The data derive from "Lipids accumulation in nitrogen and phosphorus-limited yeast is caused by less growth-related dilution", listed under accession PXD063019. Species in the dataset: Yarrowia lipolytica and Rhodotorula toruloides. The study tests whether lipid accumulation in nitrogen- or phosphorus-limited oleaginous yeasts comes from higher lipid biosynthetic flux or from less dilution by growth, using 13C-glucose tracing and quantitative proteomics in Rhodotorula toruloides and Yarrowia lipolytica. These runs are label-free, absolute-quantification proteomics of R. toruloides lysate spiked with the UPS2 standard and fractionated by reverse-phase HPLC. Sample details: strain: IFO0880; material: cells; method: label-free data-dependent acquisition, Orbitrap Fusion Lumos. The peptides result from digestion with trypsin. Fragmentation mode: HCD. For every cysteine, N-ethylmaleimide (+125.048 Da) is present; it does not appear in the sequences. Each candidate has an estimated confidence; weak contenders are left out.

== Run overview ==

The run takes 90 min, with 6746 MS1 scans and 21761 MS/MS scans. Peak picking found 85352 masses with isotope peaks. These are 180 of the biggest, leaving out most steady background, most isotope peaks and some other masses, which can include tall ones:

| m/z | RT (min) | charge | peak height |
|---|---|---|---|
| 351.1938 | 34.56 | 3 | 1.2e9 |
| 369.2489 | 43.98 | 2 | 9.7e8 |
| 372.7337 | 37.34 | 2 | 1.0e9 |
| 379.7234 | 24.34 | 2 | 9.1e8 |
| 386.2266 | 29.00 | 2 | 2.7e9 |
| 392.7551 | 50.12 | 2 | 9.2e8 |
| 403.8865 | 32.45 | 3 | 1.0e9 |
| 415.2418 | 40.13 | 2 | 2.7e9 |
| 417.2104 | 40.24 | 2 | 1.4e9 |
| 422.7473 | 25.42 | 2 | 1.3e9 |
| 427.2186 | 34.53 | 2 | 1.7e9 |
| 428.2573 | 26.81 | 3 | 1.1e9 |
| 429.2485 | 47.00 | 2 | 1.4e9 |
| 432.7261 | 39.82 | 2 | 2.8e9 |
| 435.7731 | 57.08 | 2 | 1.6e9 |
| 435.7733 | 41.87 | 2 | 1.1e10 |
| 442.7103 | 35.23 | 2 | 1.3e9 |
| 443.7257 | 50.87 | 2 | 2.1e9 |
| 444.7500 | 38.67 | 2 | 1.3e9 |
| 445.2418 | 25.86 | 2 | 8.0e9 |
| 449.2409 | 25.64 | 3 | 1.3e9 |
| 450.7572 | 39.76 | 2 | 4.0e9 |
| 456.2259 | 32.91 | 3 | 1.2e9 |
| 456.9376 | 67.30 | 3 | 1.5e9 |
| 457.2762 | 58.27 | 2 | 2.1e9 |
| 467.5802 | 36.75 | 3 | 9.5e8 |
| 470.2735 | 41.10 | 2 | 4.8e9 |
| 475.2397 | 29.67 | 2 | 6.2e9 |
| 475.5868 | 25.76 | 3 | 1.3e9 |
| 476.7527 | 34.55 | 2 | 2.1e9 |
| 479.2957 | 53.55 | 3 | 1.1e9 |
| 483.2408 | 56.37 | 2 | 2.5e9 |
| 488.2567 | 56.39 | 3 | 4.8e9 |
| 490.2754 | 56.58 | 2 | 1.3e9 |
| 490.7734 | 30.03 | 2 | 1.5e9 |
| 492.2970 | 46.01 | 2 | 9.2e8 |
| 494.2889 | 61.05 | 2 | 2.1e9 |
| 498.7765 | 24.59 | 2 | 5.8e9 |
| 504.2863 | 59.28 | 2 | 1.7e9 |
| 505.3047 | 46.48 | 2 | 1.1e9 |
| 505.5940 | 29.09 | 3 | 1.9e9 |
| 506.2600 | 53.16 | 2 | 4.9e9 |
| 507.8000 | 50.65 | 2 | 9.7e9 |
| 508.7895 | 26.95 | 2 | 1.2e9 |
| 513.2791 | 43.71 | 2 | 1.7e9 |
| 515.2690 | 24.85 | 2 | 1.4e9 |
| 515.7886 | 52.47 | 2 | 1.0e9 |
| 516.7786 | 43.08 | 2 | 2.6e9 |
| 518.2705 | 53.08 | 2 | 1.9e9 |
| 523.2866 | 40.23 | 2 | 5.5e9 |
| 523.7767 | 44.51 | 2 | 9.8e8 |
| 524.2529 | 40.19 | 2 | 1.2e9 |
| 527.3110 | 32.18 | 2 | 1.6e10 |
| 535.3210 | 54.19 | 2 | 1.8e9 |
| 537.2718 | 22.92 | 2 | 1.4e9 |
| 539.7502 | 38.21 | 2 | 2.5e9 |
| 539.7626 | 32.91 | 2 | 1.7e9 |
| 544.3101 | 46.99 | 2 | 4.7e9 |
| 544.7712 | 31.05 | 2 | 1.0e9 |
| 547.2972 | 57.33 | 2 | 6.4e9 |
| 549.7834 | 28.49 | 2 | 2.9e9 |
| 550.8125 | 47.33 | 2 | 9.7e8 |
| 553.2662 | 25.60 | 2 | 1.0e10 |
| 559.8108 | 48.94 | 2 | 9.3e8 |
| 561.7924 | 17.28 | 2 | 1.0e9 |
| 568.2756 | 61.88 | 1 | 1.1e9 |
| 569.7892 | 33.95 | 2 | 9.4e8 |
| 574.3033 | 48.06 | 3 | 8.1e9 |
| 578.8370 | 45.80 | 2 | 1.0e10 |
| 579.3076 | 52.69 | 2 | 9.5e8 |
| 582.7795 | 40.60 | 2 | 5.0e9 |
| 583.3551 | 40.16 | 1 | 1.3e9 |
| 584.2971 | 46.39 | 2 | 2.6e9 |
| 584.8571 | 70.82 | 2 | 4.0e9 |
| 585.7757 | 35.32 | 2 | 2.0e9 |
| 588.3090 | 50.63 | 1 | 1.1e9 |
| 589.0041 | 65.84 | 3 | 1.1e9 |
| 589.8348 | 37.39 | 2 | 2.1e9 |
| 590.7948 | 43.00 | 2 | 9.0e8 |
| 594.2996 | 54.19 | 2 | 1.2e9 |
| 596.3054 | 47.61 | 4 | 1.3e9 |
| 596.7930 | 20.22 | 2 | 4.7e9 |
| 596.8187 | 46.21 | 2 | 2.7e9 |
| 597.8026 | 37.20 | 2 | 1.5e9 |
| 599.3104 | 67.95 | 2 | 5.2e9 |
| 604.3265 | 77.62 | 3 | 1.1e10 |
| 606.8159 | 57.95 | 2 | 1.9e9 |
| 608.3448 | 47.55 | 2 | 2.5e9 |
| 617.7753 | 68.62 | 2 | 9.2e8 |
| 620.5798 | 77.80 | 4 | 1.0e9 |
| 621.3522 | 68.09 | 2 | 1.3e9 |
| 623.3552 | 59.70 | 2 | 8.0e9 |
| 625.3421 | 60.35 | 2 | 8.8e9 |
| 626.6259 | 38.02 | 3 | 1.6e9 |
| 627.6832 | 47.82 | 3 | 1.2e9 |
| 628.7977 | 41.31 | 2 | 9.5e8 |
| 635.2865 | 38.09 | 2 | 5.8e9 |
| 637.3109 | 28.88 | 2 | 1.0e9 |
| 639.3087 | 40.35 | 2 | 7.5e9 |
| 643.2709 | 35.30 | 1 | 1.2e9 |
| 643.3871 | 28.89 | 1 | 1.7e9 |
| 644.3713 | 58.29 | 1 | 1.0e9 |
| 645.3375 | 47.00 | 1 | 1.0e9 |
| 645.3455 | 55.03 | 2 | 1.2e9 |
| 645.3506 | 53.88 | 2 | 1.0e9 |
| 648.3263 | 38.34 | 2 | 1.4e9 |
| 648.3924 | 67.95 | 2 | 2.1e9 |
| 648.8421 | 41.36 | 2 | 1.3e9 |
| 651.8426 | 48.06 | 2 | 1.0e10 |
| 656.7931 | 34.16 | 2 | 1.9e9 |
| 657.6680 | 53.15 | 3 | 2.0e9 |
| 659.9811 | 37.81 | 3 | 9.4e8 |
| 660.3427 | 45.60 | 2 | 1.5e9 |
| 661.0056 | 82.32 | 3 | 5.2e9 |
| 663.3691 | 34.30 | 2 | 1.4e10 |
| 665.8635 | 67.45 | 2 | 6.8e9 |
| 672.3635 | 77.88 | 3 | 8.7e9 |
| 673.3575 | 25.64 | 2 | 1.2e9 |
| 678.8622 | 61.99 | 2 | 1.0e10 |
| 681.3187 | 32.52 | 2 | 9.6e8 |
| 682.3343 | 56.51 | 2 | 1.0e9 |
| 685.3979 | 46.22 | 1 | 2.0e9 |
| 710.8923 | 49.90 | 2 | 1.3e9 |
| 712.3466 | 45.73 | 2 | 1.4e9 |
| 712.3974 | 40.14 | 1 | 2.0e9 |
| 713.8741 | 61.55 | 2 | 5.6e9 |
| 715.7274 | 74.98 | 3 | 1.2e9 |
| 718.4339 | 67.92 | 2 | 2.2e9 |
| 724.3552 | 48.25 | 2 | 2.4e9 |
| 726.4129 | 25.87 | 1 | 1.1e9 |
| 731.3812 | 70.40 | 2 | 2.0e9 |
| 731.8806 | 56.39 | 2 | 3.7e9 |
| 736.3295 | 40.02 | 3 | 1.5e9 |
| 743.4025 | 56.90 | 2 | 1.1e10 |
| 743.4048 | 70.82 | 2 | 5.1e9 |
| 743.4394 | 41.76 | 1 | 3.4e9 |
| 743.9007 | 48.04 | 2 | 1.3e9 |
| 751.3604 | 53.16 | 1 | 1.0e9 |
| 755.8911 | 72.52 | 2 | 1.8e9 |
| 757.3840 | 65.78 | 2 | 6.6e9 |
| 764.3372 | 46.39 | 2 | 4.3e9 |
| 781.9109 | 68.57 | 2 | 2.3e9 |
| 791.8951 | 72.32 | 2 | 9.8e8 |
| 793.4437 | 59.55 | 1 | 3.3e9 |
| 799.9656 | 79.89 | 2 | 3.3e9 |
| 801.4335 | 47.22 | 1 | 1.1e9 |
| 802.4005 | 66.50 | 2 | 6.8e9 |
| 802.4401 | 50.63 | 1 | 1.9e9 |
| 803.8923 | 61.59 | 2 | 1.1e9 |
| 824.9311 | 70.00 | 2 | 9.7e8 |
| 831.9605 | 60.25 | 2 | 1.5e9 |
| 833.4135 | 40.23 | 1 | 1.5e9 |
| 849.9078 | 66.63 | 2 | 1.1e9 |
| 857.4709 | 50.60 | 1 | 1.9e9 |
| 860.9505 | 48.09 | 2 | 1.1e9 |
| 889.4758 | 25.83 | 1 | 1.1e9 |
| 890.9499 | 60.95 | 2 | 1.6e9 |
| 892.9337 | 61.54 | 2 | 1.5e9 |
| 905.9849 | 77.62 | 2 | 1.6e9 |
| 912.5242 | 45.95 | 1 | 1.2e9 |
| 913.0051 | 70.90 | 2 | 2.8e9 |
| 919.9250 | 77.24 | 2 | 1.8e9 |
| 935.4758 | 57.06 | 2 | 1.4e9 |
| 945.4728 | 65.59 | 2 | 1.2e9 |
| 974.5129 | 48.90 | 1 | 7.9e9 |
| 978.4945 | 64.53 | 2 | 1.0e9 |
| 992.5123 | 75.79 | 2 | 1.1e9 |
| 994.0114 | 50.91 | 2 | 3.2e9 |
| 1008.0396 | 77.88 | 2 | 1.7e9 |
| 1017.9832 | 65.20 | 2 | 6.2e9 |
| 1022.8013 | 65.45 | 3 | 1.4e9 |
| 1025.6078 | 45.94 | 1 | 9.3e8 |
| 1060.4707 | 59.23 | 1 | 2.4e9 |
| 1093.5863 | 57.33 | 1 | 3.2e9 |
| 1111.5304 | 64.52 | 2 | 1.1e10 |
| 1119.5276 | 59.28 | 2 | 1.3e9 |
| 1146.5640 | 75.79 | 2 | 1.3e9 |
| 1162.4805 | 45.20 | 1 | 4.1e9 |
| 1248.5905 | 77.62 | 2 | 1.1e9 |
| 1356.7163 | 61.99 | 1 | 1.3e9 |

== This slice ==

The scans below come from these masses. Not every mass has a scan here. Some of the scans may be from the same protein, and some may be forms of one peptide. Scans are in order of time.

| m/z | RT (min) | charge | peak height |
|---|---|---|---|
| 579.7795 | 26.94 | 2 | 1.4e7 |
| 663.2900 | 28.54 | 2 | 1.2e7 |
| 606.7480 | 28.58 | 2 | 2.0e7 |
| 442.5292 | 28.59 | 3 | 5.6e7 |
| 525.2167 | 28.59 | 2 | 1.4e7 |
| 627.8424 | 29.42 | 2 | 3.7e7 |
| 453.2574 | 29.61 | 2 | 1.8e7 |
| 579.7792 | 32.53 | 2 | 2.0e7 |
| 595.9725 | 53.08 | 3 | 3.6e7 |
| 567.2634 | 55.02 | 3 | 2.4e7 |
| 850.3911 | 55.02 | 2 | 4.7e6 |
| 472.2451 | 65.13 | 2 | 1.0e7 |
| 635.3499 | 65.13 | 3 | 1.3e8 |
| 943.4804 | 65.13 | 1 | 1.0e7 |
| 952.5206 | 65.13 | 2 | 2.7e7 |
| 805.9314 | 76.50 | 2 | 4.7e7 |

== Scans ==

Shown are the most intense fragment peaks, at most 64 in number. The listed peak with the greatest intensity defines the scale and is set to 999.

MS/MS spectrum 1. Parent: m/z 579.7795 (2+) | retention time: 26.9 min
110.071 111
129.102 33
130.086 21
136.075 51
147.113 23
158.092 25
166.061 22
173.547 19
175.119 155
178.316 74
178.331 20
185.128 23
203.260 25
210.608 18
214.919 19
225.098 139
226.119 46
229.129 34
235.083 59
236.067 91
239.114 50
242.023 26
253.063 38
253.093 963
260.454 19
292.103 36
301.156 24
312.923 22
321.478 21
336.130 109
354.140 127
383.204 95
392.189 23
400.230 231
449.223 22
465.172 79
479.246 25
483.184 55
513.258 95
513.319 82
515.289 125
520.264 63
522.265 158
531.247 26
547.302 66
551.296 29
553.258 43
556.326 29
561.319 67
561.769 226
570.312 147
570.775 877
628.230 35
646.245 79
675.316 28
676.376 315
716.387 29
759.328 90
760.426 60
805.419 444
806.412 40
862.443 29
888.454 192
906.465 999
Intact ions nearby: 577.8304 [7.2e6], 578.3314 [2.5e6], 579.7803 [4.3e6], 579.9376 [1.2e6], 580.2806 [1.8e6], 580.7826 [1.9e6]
Marked peaks: 906.465 [y7], 253.093 [b2], 570.775 [precursor-18(2+)], 805.419 [y6], 676.376 [y5], 400.230 [y3], 888.454 [y7-18], 522.265 [y8(2+)], 175.119 [y1], 225.098 [a2], 354.140 [b3], 110.071 [Imm-H], 336.130 [b3-18], 513.258 [y8-18(2+)], 383.204 [y3-17], 759.328 [b6], 646.245 [b5], 465.172 [b4-18], 235.083 [b2-18], 483.184 [b4], 136.075 [Imm-Y], 239.114 [HT internal], 226.119 [PQ internal], 628.230 [b5-18], 158.092 [y1-17]
Proposed sequence: DHTEYLPQR [99%]
From: RNB domain-containing protein (FGENESH: predicted gene_3.87, A0A0K3CB78)

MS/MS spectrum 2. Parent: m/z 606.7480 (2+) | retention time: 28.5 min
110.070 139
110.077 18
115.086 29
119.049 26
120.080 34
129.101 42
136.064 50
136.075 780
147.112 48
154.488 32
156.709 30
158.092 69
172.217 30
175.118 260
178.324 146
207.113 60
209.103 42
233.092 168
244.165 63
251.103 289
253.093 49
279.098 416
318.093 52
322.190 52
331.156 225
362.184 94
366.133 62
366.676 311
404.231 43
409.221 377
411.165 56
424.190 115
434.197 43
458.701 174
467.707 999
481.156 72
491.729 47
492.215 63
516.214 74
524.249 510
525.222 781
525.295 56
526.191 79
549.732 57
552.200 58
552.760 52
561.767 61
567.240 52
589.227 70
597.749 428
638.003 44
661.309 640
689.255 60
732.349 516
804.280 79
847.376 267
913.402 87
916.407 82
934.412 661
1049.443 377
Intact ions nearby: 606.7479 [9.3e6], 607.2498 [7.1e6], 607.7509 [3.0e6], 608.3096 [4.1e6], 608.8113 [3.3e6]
Marked peaks: 467.707 [y8(2+)], 525.222 [y9(2+)], 136.075 [Imm-Y], 934.412 [y8], 661.309 [y5], 732.349 [y6], 524.249 [y4], 597.749 [precursor-18(2+)], 279.098 [b2], 409.221 [y3], 1049.443 [y9], 366.676 [y6(2+)], 251.103 [a2], 847.376 [y7], 175.118 [y1], 331.156 [y5(2+)], 458.701 [y8-18(2+)], 110.070 [Imm-H], 424.190 [y7(2+)], 916.407 [y8-18], 804.280 [b7], 516.214 [y9-18(2+)], 481.156 [b4], 158.092 [y1-17], 366.133 [b3], 689.255 [b6], 552.200 [b5], 411.165 [SDAH internal], 322.190 [y2], 318.093 [DSD internal], 253.093 [HD internal], 209.103 [AH internal], 120.080 [Imm-F]
Proposed sequence: YDSDAHDSFR [99%]
From: RNB domain-containing protein (FGENESH: predicted gene_3.87, A0A0K3CB78)

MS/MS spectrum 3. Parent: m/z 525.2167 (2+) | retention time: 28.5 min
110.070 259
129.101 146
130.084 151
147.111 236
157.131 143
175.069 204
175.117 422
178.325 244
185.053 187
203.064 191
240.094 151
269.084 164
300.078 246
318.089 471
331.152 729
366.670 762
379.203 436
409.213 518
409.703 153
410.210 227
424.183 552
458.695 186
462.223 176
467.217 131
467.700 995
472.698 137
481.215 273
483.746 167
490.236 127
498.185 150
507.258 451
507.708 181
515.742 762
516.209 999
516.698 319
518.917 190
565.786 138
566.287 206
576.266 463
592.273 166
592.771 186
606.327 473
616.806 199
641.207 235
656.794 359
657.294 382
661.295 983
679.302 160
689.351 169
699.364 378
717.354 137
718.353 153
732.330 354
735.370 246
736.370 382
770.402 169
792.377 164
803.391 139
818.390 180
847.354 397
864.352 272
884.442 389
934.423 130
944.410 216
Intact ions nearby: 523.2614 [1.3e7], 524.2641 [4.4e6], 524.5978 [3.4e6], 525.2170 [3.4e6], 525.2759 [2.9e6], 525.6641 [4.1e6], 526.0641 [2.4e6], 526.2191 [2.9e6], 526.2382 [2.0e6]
Relative to scan 2, this peptide measures about 163.06 Da lighter. The two peak together, so the shorter may have broken off the longer in the ion source. Recurring here: that scan's y1, y3, y5, y5(2+), y6(2+), y7(2+) and y8(2+). Moved by the same mass: scan 2's b3 to 203.064 (b2 here), b4 to 318.089 (b3 here), b7 to 641.207 (b6 here).
Marked peaks: 516.209 [precursor-18(2+)], 467.700 [y8(2+)], 661.295 [y5], 366.670 [y6(2+)], 331.152 [y5(2+)], 424.183 [y7(2+)], 409.213 [y3], 318.089 [b3], 175.117 [y1], 847.354 [y7], 732.330 [y6], 516.698 [precursor-17(2+)], 110.070 [Imm-H], 300.078 [b3-18], 641.207 [b6], 175.069 [a2], 203.064 [b2], 185.053 [b2-18], 458.695 [y8-18(2+)]
Proposed sequence: DSDAHDSFR [99%]
From: RNB domain-containing protein (FGENESH: predicted gene_3.87, A0A0K3CB78)

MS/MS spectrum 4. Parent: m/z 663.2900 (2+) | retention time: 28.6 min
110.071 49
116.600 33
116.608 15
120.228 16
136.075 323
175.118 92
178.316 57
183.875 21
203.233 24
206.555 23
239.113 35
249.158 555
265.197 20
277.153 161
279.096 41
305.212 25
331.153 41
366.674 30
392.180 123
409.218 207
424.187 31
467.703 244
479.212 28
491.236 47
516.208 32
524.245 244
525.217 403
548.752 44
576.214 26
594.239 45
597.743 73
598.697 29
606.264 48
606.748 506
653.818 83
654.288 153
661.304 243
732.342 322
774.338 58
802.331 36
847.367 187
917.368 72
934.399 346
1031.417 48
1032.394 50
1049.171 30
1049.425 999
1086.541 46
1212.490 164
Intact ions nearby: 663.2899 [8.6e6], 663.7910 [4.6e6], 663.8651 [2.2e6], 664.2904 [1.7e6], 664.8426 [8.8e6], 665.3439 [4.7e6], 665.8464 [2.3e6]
Compared with scan 2, this peptide measures about 113.08 Da heavier. Shared peaks include that scan's y6, y6(2+), y7, y7(2+), y8, y8(2+), y9 and y9(2+). Moved by the same mass: that scan's b2 to 392.180 (b3 here), b3 to 479.212 (b4 here), b4 to 594.239 (b5 here), b6 to 802.331 (b7 here), b7 to 917.368 (b8 here).
Marked peaks: 1049.425 [y9], 249.158 [a2], 606.748 [y10(2+)], 525.217 [y9(2+)], 934.399 [y8], 136.075 [Imm-Y], 732.342 [y6], 467.703 [y8(2+)], 524.245 [y4], 661.304 [y5], 409.218 [y3], 847.367 [y7], 1212.490 [y10], 277.153 [b2], 654.288 [precursor-18(2+)], 392.180 [b3], 175.118 [y1], 597.743 [y10-18(2+)], 917.368 [b8], 774.338 [a7], 1032.394 [y9-17], 110.071 [Imm-H], 1031.417 [y9-18], 594.239 [b5], 331.153 [y5(2+)], 279.096 [YD internal], 802.331 [b7], 516.208 [y9-18(2+)], 424.187 [y7(2+)], 366.674 [y6(2+)], 479.212 [b4]
Proposed sequence: LYDSDAHDSFR [99%]
From: RNB domain-containing protein (FGENESH: predicted gene_3.87, A0A0K3CB78)

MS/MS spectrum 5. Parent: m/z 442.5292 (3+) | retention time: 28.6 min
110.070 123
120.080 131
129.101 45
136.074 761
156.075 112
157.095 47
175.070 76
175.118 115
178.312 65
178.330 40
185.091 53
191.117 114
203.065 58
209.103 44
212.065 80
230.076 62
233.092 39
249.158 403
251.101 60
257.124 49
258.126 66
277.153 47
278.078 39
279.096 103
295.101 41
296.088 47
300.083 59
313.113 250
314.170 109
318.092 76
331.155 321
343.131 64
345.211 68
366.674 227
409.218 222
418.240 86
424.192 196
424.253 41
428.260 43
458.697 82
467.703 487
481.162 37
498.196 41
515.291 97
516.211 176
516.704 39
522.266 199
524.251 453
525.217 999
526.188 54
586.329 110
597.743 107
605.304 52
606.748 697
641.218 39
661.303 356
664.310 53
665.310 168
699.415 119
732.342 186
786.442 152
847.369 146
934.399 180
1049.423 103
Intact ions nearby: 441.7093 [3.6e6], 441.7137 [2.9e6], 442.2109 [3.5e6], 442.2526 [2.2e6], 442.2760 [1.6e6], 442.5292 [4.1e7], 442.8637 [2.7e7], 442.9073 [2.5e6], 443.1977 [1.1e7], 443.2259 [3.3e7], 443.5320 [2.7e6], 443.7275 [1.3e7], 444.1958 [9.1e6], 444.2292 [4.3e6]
Same neutral mass as scan 4, in a different charge state and at about the same time. Recurring here: scan 4's y6, y6(2+), y7, y8, y8(2+), y9, y9(2+) and y10(2+).
Marked peaks: 525.217 [y9(2+)], 136.074 [Imm-Y], 606.748 [y10(2+)], 467.703 [y8(2+)], 524.251 [y4], 249.158 [a2], 661.303 [y5], 331.155 [y5(2+)], 366.674 [y6(2+)], 409.218 [y3], 732.342 [y6], 934.399 [y8], 516.211 [y9-18(2+)], 847.369 [y7], 120.080 [Imm-F], 110.070 [Imm-H], 175.118 [y1], 597.743 [y10-18(2+)], 1049.423 [y9], 279.096 [YD internal], 458.697 [y8-18(2+)], 318.092 [DSD internal], 175.070 [DS-28 internal], 251.101 [YD-28 internal], 300.083 [DSD-18 internal], 203.065 [DS internal], 277.153 [b2], 209.103 [AH internal], 516.704 [y9-17(2+)]
Proposed sequence: LYDSDAHDSFR [99%]
From: RNB domain-containing protein (FGENESH: predicted gene_3.87, A0A0K3CB78)

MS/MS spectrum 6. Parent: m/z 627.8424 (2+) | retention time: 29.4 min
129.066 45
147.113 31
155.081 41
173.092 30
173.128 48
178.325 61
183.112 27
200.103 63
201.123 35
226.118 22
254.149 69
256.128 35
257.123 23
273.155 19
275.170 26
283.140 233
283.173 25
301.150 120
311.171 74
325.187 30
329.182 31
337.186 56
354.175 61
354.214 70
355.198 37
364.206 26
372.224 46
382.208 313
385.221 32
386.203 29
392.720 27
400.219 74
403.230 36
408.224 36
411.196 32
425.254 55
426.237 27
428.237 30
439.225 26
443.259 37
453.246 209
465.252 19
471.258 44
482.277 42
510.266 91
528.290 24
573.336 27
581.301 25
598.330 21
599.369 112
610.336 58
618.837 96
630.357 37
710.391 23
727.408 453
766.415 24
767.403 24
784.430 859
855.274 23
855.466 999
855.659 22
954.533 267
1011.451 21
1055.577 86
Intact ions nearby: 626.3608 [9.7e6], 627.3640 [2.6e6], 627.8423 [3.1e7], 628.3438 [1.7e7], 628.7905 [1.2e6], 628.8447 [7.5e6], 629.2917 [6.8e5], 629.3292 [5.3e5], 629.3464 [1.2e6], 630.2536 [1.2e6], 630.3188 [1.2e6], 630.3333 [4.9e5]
Marked peaks: 855.466 [y9], 784.430 [y8], 727.408 [y7], 382.208 [b5-18], 954.533 [y10], 283.140 [b4-18], 453.246 [b6-18], 301.150 [b4], 618.837 [precursor-18(2+)], 510.266 [b7-18], 1055.577 [y11], 400.219 [b5], 200.103 [b3], 173.128 [TV-28 internal], 372.224 [a5], 129.066 [b2], 471.258 [b6], 155.081 [GP internal], 630.357 [y6], 443.259 [a6], 403.230 [y3], 201.123 [TV internal], 385.221 [y3-18], 147.113 [y1], 329.182 [TVAG internal], 325.187 [VAGP internal], 428.237 [y9(2+)], 173.092 [AT internal], 386.203 [y3-17], 573.336 [y5], 183.112 [TV-18 internal], 392.720 [y8(2+)], 275.170 [y2], 364.206 [y7(2+)], 581.301 [PGGLQQ internal], 528.290 [y11(2+)], 767.403 [y8-17], 257.123 [QQ internal], 226.118 [AGP internal], 273.155 [a4]
Proposed sequence: GAATVAGPGGLQQK [99%]
From: BY PROTMAP: gi|472581766|gb|EMS19481.1| Rho GTPase-activating protein [Rhodosporidium toruloides NP11] gi|647402502|emb|CDR48735.1| RHTO0S20e00232g1_1 [Rhodosporidium toruloides] (FGENESH: predicted gene_15.6, A0A0K3CMI6)

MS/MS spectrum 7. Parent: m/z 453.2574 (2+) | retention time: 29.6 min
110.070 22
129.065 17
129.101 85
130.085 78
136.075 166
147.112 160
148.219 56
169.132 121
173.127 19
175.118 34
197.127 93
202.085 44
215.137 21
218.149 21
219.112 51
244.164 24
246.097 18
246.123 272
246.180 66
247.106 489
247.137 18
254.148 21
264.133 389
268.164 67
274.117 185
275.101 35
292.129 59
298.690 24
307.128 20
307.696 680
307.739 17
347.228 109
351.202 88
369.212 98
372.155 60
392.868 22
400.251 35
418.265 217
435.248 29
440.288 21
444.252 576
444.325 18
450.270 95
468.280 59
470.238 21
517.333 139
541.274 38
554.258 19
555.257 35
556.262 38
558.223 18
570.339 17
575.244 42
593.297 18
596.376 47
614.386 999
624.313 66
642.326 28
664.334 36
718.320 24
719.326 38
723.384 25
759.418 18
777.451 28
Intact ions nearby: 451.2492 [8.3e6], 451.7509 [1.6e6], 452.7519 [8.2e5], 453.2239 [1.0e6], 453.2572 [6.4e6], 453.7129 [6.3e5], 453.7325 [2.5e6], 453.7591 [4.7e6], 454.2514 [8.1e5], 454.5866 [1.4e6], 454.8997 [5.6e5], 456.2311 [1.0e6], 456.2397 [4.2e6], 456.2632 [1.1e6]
Marked peaks: 614.386 [y6], 307.696 [y6(2+)], 444.252 [precursor-18(2+)], 264.133 [a2], 418.265 [y4], 274.117 [b2-18], 136.075 [Imm-Y], 147.112 [y1], 517.333 [y5], 169.132 [PV-28 internal], 347.228 [y3], 369.212 [PVAT internal], 197.127 [PV internal], 129.101 [y1-18], 130.085 [y1-17], 268.164 [PVA internal], 246.180 [y2], 372.155 [b3-17], 468.280 [PVATV internal], 292.129 [b2], 596.376 [y6-18], 541.274 [b5-18], 275.101 [b2-17], 400.251 [y4-18], 777.451 [y7], 642.326 [b6-18], 298.690 [y6-18(2+)], 470.238 [b4-18]
Proposed sequence: QYPVATVK [99%]
From: RNB domain-containing protein (FGENESH: predicted gene_3.87, A0A0K3CB78)

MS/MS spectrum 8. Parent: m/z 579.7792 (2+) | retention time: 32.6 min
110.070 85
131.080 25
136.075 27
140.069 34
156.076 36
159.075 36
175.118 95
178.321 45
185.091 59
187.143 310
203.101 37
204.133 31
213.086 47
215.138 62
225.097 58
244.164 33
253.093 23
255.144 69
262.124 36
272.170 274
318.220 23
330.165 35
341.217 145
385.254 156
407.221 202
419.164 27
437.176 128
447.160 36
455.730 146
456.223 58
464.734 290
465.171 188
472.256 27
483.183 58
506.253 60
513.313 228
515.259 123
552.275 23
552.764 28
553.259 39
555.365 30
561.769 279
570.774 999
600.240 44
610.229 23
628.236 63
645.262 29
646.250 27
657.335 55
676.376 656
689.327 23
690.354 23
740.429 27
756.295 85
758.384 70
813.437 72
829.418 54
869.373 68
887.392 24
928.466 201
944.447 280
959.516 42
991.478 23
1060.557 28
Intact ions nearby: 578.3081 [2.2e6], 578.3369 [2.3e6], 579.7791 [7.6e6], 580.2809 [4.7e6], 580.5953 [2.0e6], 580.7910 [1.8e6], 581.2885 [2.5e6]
Marked peaks: 570.774 [precursor-18(2+)], 676.376 [y5], 513.313 [y4], 465.171 [b4-18], 175.118 [y1], 110.070 [Imm-H], 628.236 [b5-18], 483.183 [b4], 225.097 [a2], 136.075 [Imm-Y], 646.250 [b5], 253.093 [b2]
Proposed sequence: DHTEYLPQR [40%]; DHTEYLQPR [40%]; something unlisted [20%]
From: RNB domain-containing protein (FGENESH: predicted gene_3.87, A0A0K3CB78), if the peptide is right
Probable co-eluting peptide: TLDATGQMPPK, 2+, precursor 579.79. Ions: 215.138 [b2], 244.164 [y2], 330.165 [b3], 341.217 [y3], 472.256 [y4], 657.335 [y6], 758.384 [y7], 829.418 [y8], 944.447 [y9]

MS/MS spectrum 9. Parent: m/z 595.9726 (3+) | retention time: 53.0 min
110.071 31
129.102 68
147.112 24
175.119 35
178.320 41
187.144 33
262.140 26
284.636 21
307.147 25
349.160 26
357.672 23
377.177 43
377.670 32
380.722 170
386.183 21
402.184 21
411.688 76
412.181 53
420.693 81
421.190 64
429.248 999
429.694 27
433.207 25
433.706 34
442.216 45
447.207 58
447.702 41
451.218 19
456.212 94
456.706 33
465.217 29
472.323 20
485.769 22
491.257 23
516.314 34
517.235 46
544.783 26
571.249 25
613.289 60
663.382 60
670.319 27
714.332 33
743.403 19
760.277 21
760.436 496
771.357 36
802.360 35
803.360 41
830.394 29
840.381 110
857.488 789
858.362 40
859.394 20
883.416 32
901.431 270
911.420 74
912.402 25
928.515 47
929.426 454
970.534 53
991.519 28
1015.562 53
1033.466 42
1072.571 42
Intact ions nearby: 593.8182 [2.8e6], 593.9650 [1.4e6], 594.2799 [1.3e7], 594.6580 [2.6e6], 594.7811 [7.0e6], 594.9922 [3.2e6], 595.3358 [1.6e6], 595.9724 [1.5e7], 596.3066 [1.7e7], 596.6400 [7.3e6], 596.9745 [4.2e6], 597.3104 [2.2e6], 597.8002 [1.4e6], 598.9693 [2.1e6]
Marked peaks: 429.248 [y7(2+)], 857.488 [y7], 760.436 [y6], 929.426 [b9], 901.431 [a9], 380.722 [y6(2+)], 840.381 [b8-18], 456.212 [b9-18(2+)], 420.693 [b8-18(2+)], 911.420 [b9-18], 421.190 [b8-17(2+)], 663.382 [y5], 613.289 [b5], 1015.562 [y9], 377.177 [b7-18(2+)], 1072.571 [y10], 771.357 [b7], 175.119 [y1], 516.314 [y4], 714.332 [b6], 456.706 [b9-17(2+)], 377.670 [b7-17(2+)], 465.217 [b9(2+)], 429.694 [b8(2+)], 349.160 [b6-17(2+)], 307.147 [b5(2+)], 912.402 [b9-17], 357.672 [b6(2+)], 386.183 [b7(2+)], 743.403 [y6-17]
Proposed sequence: MRNPNTGSAPPFEVLR [99%]
From: RNB domain-containing protein (FGENESH: predicted gene_3.87, A0A0K3CB78)

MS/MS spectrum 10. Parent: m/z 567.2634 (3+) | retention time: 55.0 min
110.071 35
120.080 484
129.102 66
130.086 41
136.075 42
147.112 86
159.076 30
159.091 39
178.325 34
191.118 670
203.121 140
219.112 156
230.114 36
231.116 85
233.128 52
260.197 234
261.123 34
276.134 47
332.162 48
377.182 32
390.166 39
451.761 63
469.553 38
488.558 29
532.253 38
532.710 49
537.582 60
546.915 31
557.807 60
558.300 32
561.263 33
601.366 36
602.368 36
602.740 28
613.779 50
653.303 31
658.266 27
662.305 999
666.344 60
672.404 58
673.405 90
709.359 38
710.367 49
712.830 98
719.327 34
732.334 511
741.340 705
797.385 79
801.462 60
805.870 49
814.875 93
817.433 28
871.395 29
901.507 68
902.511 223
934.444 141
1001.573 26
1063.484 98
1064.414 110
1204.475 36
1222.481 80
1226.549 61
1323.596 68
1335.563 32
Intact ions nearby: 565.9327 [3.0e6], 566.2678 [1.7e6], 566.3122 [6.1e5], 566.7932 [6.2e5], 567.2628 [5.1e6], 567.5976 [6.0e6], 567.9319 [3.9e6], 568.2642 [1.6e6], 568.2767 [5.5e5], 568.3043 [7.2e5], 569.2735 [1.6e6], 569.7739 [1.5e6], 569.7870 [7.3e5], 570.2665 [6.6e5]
Marked peaks: 662.305 [y10(2+)], 741.340 [y12(2+)], 191.118 [a2], 732.334 [y12-18(2+)], 120.080 [Imm-F], 260.197 [y2], 219.112 [b2], 934.444 [y7], 712.830 [y11(2+)], 1063.484 [y8], 814.875 [y13(2+)], 147.112 [y1], 797.385 [y6], 1323.596 [y10], 129.102 [y1-18], 1226.549 [y9], 666.344 [y5], 233.128 [PY-28 internal], 613.779 [y9(2+)], 805.870 [y13-18(2+)], 276.134 [b3], 136.075 [Imm-Y], 130.086 [y1-17], 390.166 [PYE internal], 532.253 [y8(2+)], 110.071 [Imm-H], 261.123 [PY internal], 561.263 [precursor-18(3+)], 377.182 [b4], 653.303 [y10-18(2+)], 159.076 [GT internal], 658.266 [PYEHM internal]
Proposed sequence: AFGTPYEHMYQDLK [99%]
From: protein-serine/threonine phosphatase (FGENESH: predicted gene_6.441, A0A0K3CFC5)

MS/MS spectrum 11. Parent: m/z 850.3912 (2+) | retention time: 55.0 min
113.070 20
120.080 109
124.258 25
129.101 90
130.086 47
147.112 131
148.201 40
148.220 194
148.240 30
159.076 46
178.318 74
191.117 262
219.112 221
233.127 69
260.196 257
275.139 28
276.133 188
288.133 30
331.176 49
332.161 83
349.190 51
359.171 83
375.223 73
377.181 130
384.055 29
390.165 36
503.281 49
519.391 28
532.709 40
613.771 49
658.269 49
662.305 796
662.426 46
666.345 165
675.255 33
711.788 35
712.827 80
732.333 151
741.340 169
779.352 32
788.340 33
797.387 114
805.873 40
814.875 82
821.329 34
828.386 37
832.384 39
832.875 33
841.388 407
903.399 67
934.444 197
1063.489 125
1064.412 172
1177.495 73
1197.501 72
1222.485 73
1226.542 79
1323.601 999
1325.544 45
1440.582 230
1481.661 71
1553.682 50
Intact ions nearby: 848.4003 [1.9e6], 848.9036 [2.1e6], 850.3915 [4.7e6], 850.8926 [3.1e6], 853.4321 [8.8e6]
Same neutral mass as scan 10, in a different charge state and at about the same time. Shared peaks include that scan's y8, y9, y9(2+), y10, y10(2+), y11(2+), y12(2+) and y13(2+).
Marked peaks: 1323.601 [y10], 662.305 [y10(2+)], 841.388 [precursor-18(2+)], 191.117 [a2], 260.196 [y2], 1440.582 [b12], 219.112 [b2], 934.444 [y7], 276.133 [b3], 741.340 [y12(2+)], 666.345 [y5], 732.333 [y12-18(2+)], 147.112 [y1], 377.181 [b4], 1063.489 [y8], 797.387 [y6], 120.080 [Imm-F], 129.101 [y1-18], 359.171 [b4-18], 814.875 [y13(2+)], 712.827 [y11(2+)], 1226.542 [y9], 375.223 [y3], 1197.501 [b10], 1481.661 [y12], 903.399 [b8], 1553.682 [b13], 658.269 [PYEHM internal], 503.281 [y4], 613.771 [y9(2+)], 130.086 [y1-17], 159.076 [GT internal], 1325.544 [b11], 805.873 [y13-18(2+)], 390.165 [PYE internal], 711.788 [b12-18(2+)], 821.329 [PYEHMY internal]
Proposed sequence: AFGTPYEHMYQDLK [99%]
From: protein-serine/threonine phosphatase (FGENESH: predicted gene_6.441, A0A0K3CFC5)

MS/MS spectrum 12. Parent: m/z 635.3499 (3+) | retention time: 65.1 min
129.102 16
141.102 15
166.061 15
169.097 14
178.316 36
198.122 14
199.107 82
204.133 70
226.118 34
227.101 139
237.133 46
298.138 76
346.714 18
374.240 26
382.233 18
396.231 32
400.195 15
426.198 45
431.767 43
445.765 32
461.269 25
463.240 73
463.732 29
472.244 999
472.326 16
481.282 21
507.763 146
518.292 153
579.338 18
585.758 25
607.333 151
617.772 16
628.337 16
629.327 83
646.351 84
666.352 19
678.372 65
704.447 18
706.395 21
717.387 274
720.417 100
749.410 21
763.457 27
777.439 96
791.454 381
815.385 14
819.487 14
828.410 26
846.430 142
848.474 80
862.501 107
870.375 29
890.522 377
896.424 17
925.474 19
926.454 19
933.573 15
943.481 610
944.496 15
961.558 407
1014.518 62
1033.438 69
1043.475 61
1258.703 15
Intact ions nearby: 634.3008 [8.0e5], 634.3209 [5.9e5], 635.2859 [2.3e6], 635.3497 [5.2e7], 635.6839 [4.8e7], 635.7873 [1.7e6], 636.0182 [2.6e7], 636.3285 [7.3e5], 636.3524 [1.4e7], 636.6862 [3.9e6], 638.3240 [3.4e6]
Marked peaks: 472.244 [y10(2+)], 943.481 [y10], 961.558 [b9], 791.454 [b7], 890.522 [b8], 717.387 [y8], 518.292 [y6], 607.333 [b5], 507.763 [y11(2+)], 846.430 [y9], 227.101 [PE internal], 720.417 [b6], 646.351 [y7], 629.327 [y7-17], 199.107 [PE-28 internal], 298.138 [APE internal], 463.240 [y10-18(2+)], 204.133 [y2], 1014.518 [y11], 237.133 [HV internal], 426.198 [PEAQ internal], 445.765 [b8(2+)], 396.231 [b7(2+)], 463.732 [y10-17(2+)], 763.457 [a7], 374.240 [y4], 461.269 [y5], 481.282 [b9(2+)], 926.454 [y10-17], 925.474 [y10-18], 579.338 [a5], 129.102 [y1-18], 628.337 [y7-18], 141.102 [AP-28 internal], 169.097 [AP internal]
Proposed sequence: LAWHVLAVAPEAQGSGIGK [95%]
From: Acyl-CoA N-acyltransferase (FGENESH: predicted gene_3.40, A0A0K3CA32)

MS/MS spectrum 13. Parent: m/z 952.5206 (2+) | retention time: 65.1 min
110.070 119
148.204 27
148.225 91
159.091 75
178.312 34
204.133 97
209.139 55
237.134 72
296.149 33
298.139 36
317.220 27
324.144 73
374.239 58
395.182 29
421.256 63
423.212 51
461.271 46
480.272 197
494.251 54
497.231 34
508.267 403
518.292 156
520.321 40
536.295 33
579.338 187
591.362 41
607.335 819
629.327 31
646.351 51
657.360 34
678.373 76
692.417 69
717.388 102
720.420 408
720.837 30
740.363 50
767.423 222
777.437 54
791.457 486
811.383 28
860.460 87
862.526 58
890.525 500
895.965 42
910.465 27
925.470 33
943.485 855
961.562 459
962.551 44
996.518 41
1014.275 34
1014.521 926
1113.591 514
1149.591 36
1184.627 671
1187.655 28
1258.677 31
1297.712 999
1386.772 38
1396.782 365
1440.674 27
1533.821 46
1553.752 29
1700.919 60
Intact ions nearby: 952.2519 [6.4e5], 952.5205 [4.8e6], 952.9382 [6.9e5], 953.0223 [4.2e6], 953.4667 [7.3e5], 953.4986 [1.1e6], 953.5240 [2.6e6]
Same neutral mass as scan 12, at another charge and at about the same time. Shared peaks include scan 12's y2, y4, y5, y6, y7, y8, y10 and y11.
Marked peaks: 1297.712 [y14], 1014.521 [y11], 943.485 [y10], 607.335 [b5], 1184.627 [y13], 1113.591 [y12], 890.525 [b8], 791.457 [b7], 961.562 [b9], 720.420 [b6], 508.267 [b4], 1396.782 [y15], 767.423 [y16(2+)], 480.272 [a4], 579.338 [a5], 518.292 [y6], 110.070 [Imm-H], 717.388 [y8], 204.133 [y2], 860.460 [y17(2+)], 159.091 [Imm-W], 324.144 [WH internal], 237.134 [HV internal], 421.256 [HVLA internal], 1700.919 [b17], 374.239 [y4], 862.526 [a8], 209.139 [HV-28 internal], 494.251 [AWHV internal], 646.351 [y7], 423.212 [WHV internal], 461.271 [y5], 996.518 [y11-18], 298.139 [APE internal], 296.149 [WH-28 internal], 925.470 [y10-18], 536.295 [WHVL internal], 629.327 [y7-17], 395.182 [AWH internal], 1187.655 [b11], 317.220 [y3]
Proposed sequence: LAWHVLAVAPEAQGSGIGK [99%]
From: Acyl-CoA N-acyltransferase (FGENESH: predicted gene_3.40, A0A0K3CA32)

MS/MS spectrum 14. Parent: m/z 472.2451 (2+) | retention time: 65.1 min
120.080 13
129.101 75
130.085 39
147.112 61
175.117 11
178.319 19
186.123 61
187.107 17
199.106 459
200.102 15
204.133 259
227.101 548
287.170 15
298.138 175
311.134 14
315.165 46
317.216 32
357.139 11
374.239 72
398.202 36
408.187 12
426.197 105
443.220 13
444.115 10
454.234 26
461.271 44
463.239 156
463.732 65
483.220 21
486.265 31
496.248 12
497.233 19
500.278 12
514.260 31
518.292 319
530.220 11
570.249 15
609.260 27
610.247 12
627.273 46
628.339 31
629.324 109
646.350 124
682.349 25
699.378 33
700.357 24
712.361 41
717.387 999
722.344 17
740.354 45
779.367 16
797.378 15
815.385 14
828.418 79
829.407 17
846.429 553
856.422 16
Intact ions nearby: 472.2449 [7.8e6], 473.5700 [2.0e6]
Compared with scan 13, the neutral mass is about 960.55 Da lighter. The two peak together, so the shorter may have broken off the longer in the ion source. Recurring here: that scan's y2, y3, y4, y5, y6, y7 and y8. Shifted by that mass: that scan's b11 to 227.101 (b2 here), b17 to 740.354 (b8 here).
Marked peaks: 717.387 [y8], 846.429 [y9], 227.101 [b2], 199.106 [a2], 518.292 [y6], 204.133 [y2], 298.138 [b3], 463.239 [precursor-18(2+)], 646.350 [y7], 629.324 [y7-17], 426.197 [b4], 828.418 [y9-18], 129.101 [y1-18], 374.239 [y4], 463.732 [precursor-17(2+)], 147.112 [y1], 186.123 [y2-18], 315.165 [y7-17(2+)], 627.273 [b7], 740.354 [b8], 461.271 [y5], 712.361 [a8], 130.085 [y1-17], 398.202 [a4], 699.378 [y8-18], 317.216 [y3], 628.339 [y7-18], 609.260 [b7-18], 700.357 [y8-17], 483.220 [b5], 829.407 [y9-17], 722.344 [b8-18], 187.107 [y2-17], 779.367 [b9-18], 797.378 [b9], 200.102 [AQ internal], 570.249 [b6], 500.278 [y6-18], 408.187 [b4-18], 610.247 [b7-17]
Proposed sequence: PEAQGSGIGK [99%]
From: Acyl-CoA N-acyltransferase (FGENESH: predicted gene_3.40, A0A0K3CA32)

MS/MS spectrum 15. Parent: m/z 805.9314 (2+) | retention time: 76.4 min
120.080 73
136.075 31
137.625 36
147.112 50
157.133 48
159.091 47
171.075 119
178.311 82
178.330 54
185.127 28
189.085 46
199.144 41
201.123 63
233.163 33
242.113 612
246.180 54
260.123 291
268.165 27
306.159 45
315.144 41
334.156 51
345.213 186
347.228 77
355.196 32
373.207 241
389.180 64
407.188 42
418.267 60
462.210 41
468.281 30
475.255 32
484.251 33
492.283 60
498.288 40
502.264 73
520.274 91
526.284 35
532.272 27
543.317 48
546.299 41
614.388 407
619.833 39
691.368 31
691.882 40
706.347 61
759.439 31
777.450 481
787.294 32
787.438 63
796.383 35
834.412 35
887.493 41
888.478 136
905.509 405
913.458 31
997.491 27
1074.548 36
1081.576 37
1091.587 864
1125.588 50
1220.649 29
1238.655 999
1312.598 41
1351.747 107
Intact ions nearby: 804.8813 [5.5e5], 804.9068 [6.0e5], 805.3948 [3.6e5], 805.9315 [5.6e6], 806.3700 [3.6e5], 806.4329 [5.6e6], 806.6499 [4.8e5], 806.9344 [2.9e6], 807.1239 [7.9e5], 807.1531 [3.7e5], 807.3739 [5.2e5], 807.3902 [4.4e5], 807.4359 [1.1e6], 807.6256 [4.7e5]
Compared with scan 7, this peptide measures about 705.35 Da heavier. The peaks in common include that scan's y1, y2, y3, y4, y6 and y7. Moved by the same mass: scan 7's b2 to 997.491 (b8 here).
Marked peaks: 1238.655 [y10], 1091.587 [y9], 242.113 [b3-18], 777.450 [y7], 614.388 [y6], 905.509 [y8], 260.123 [b3], 373.207 [b4], 345.213 [a4], 888.478 [y8-17], 171.075 [b2-18], 1351.747 [y11], 520.274 [b5], 347.228 [y3], 502.264 [b5-18], 120.080 [Imm-F], 389.180 [QYP internal], 201.123 [TV internal], 706.347 [b6], 492.283 [a5], 418.267 [y4], 246.180 [y2], 334.156 [FW internal], 147.112 [y1], 157.133 [AI-28 internal], 159.091 [Imm-W], 189.085 [b2], 306.159 [FW-28 internal], 462.210 [FWQ internal], 315.144 [WQ internal], 887.493 [y8-18], 546.299 [y9(2+)], 619.833 [y10(2+)], 1074.548 [y9-17], 834.412 [b7], 355.196 [b4-18], 759.439 [y7-18], 136.075 [Imm-Y], 468.281 [PVATV internal], 1220.649 [y10-18], 185.127 [AI internal], 997.491 [b8], 268.165 [PVA internal]
Proposed sequence: STAIFWQYPVATVK [99%]
From: RNB domain-containing protein (FGENESH: predicted gene_3.87, A0A0K3CB78)

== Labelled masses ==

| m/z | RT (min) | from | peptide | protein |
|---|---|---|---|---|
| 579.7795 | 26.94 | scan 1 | DHTEYLPQR | RNB domain-containing protein (A0A0K3CB78) |
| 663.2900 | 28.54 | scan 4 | LYDSDAHDSFR | RNB domain-containing protein (A0A0K3CB78) |
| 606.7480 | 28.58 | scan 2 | YDSDAHDSFR | RNB domain-containing protein (A0A0K3CB78) |
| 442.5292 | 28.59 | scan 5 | LYDSDAHDSFR | RNB domain-containing protein (A0A0K3CB78) |
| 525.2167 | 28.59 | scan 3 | DSDAHDSFR | RNB domain-containing protein (A0A0K3CB78) |
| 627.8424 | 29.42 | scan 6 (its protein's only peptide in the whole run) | GAATVAGPGGLQQK | BY PROTMAP: gi|472581766|gb|EMS19481.1| Rho GTPase-activating protein [Rhodosporidium toruloides NP11] gi|647402502|emb|CDR48735.1| RHTO0S20e00232g1_1 [Rhodosporidium toruloides] (A0A0K3CMI6) (rests on one peptide) |
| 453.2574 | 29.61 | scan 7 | QYPVATVK | RNB domain-containing protein (A0A0K3CB78) |
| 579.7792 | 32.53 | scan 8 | DHTEYLPQR (only a guess) | RNB domain-containing protein (A0A0K3CB78), if the peptide is right |
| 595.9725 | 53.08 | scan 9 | MRNPNTGSAPPFEVLR | RNB domain-containing protein (A0A0K3CB78) |
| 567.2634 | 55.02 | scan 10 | AFGTPYEHMYQDLK | protein-serine/threonine phosphatase (A0A0K3CFC5) |
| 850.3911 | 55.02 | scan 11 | AFGTPYEHMYQDLK | protein-serine/threonine phosphatase (A0A0K3CFC5) |
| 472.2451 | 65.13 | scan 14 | PEAQGSGIGK | Acyl-CoA N-acyltransferase (A0A0K3CA32) |
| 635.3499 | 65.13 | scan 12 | LAWHVLAVAPEAQGSGIGK | Acyl-CoA N-acyltransferase (A0A0K3CA32) |
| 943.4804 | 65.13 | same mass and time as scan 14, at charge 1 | PEAQGSGIGK | Acyl-CoA N-acyltransferase (A0A0K3CA32) |
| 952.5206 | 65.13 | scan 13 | LAWHVLAVAPEAQGSGIGK | Acyl-CoA N-acyltransferase (A0A0K3CA32) |
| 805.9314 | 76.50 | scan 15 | STAIFWQYPVATVK | RNB domain-containing protein (A0A0K3CB78) |

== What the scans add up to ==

- Scans 1, 2, 3, 4, 5, 7, 9 and 15: 7 peptides of RNB domain-containing protein (FGENESH: predicted gene_3.87, A0A0K3CB78). These scans cover residues 592-602, 667-675, 806-819 and 910-925 of its 1128 residues. Scan 8 may belong here too.
- Scans 12, 13 and 14: 2 peptides of Acyl-CoA N-acyltransferase (FGENESH: predicted gene_3.40, A0A0K3CA32). These scans cover residues 317-335 of its 396 residues.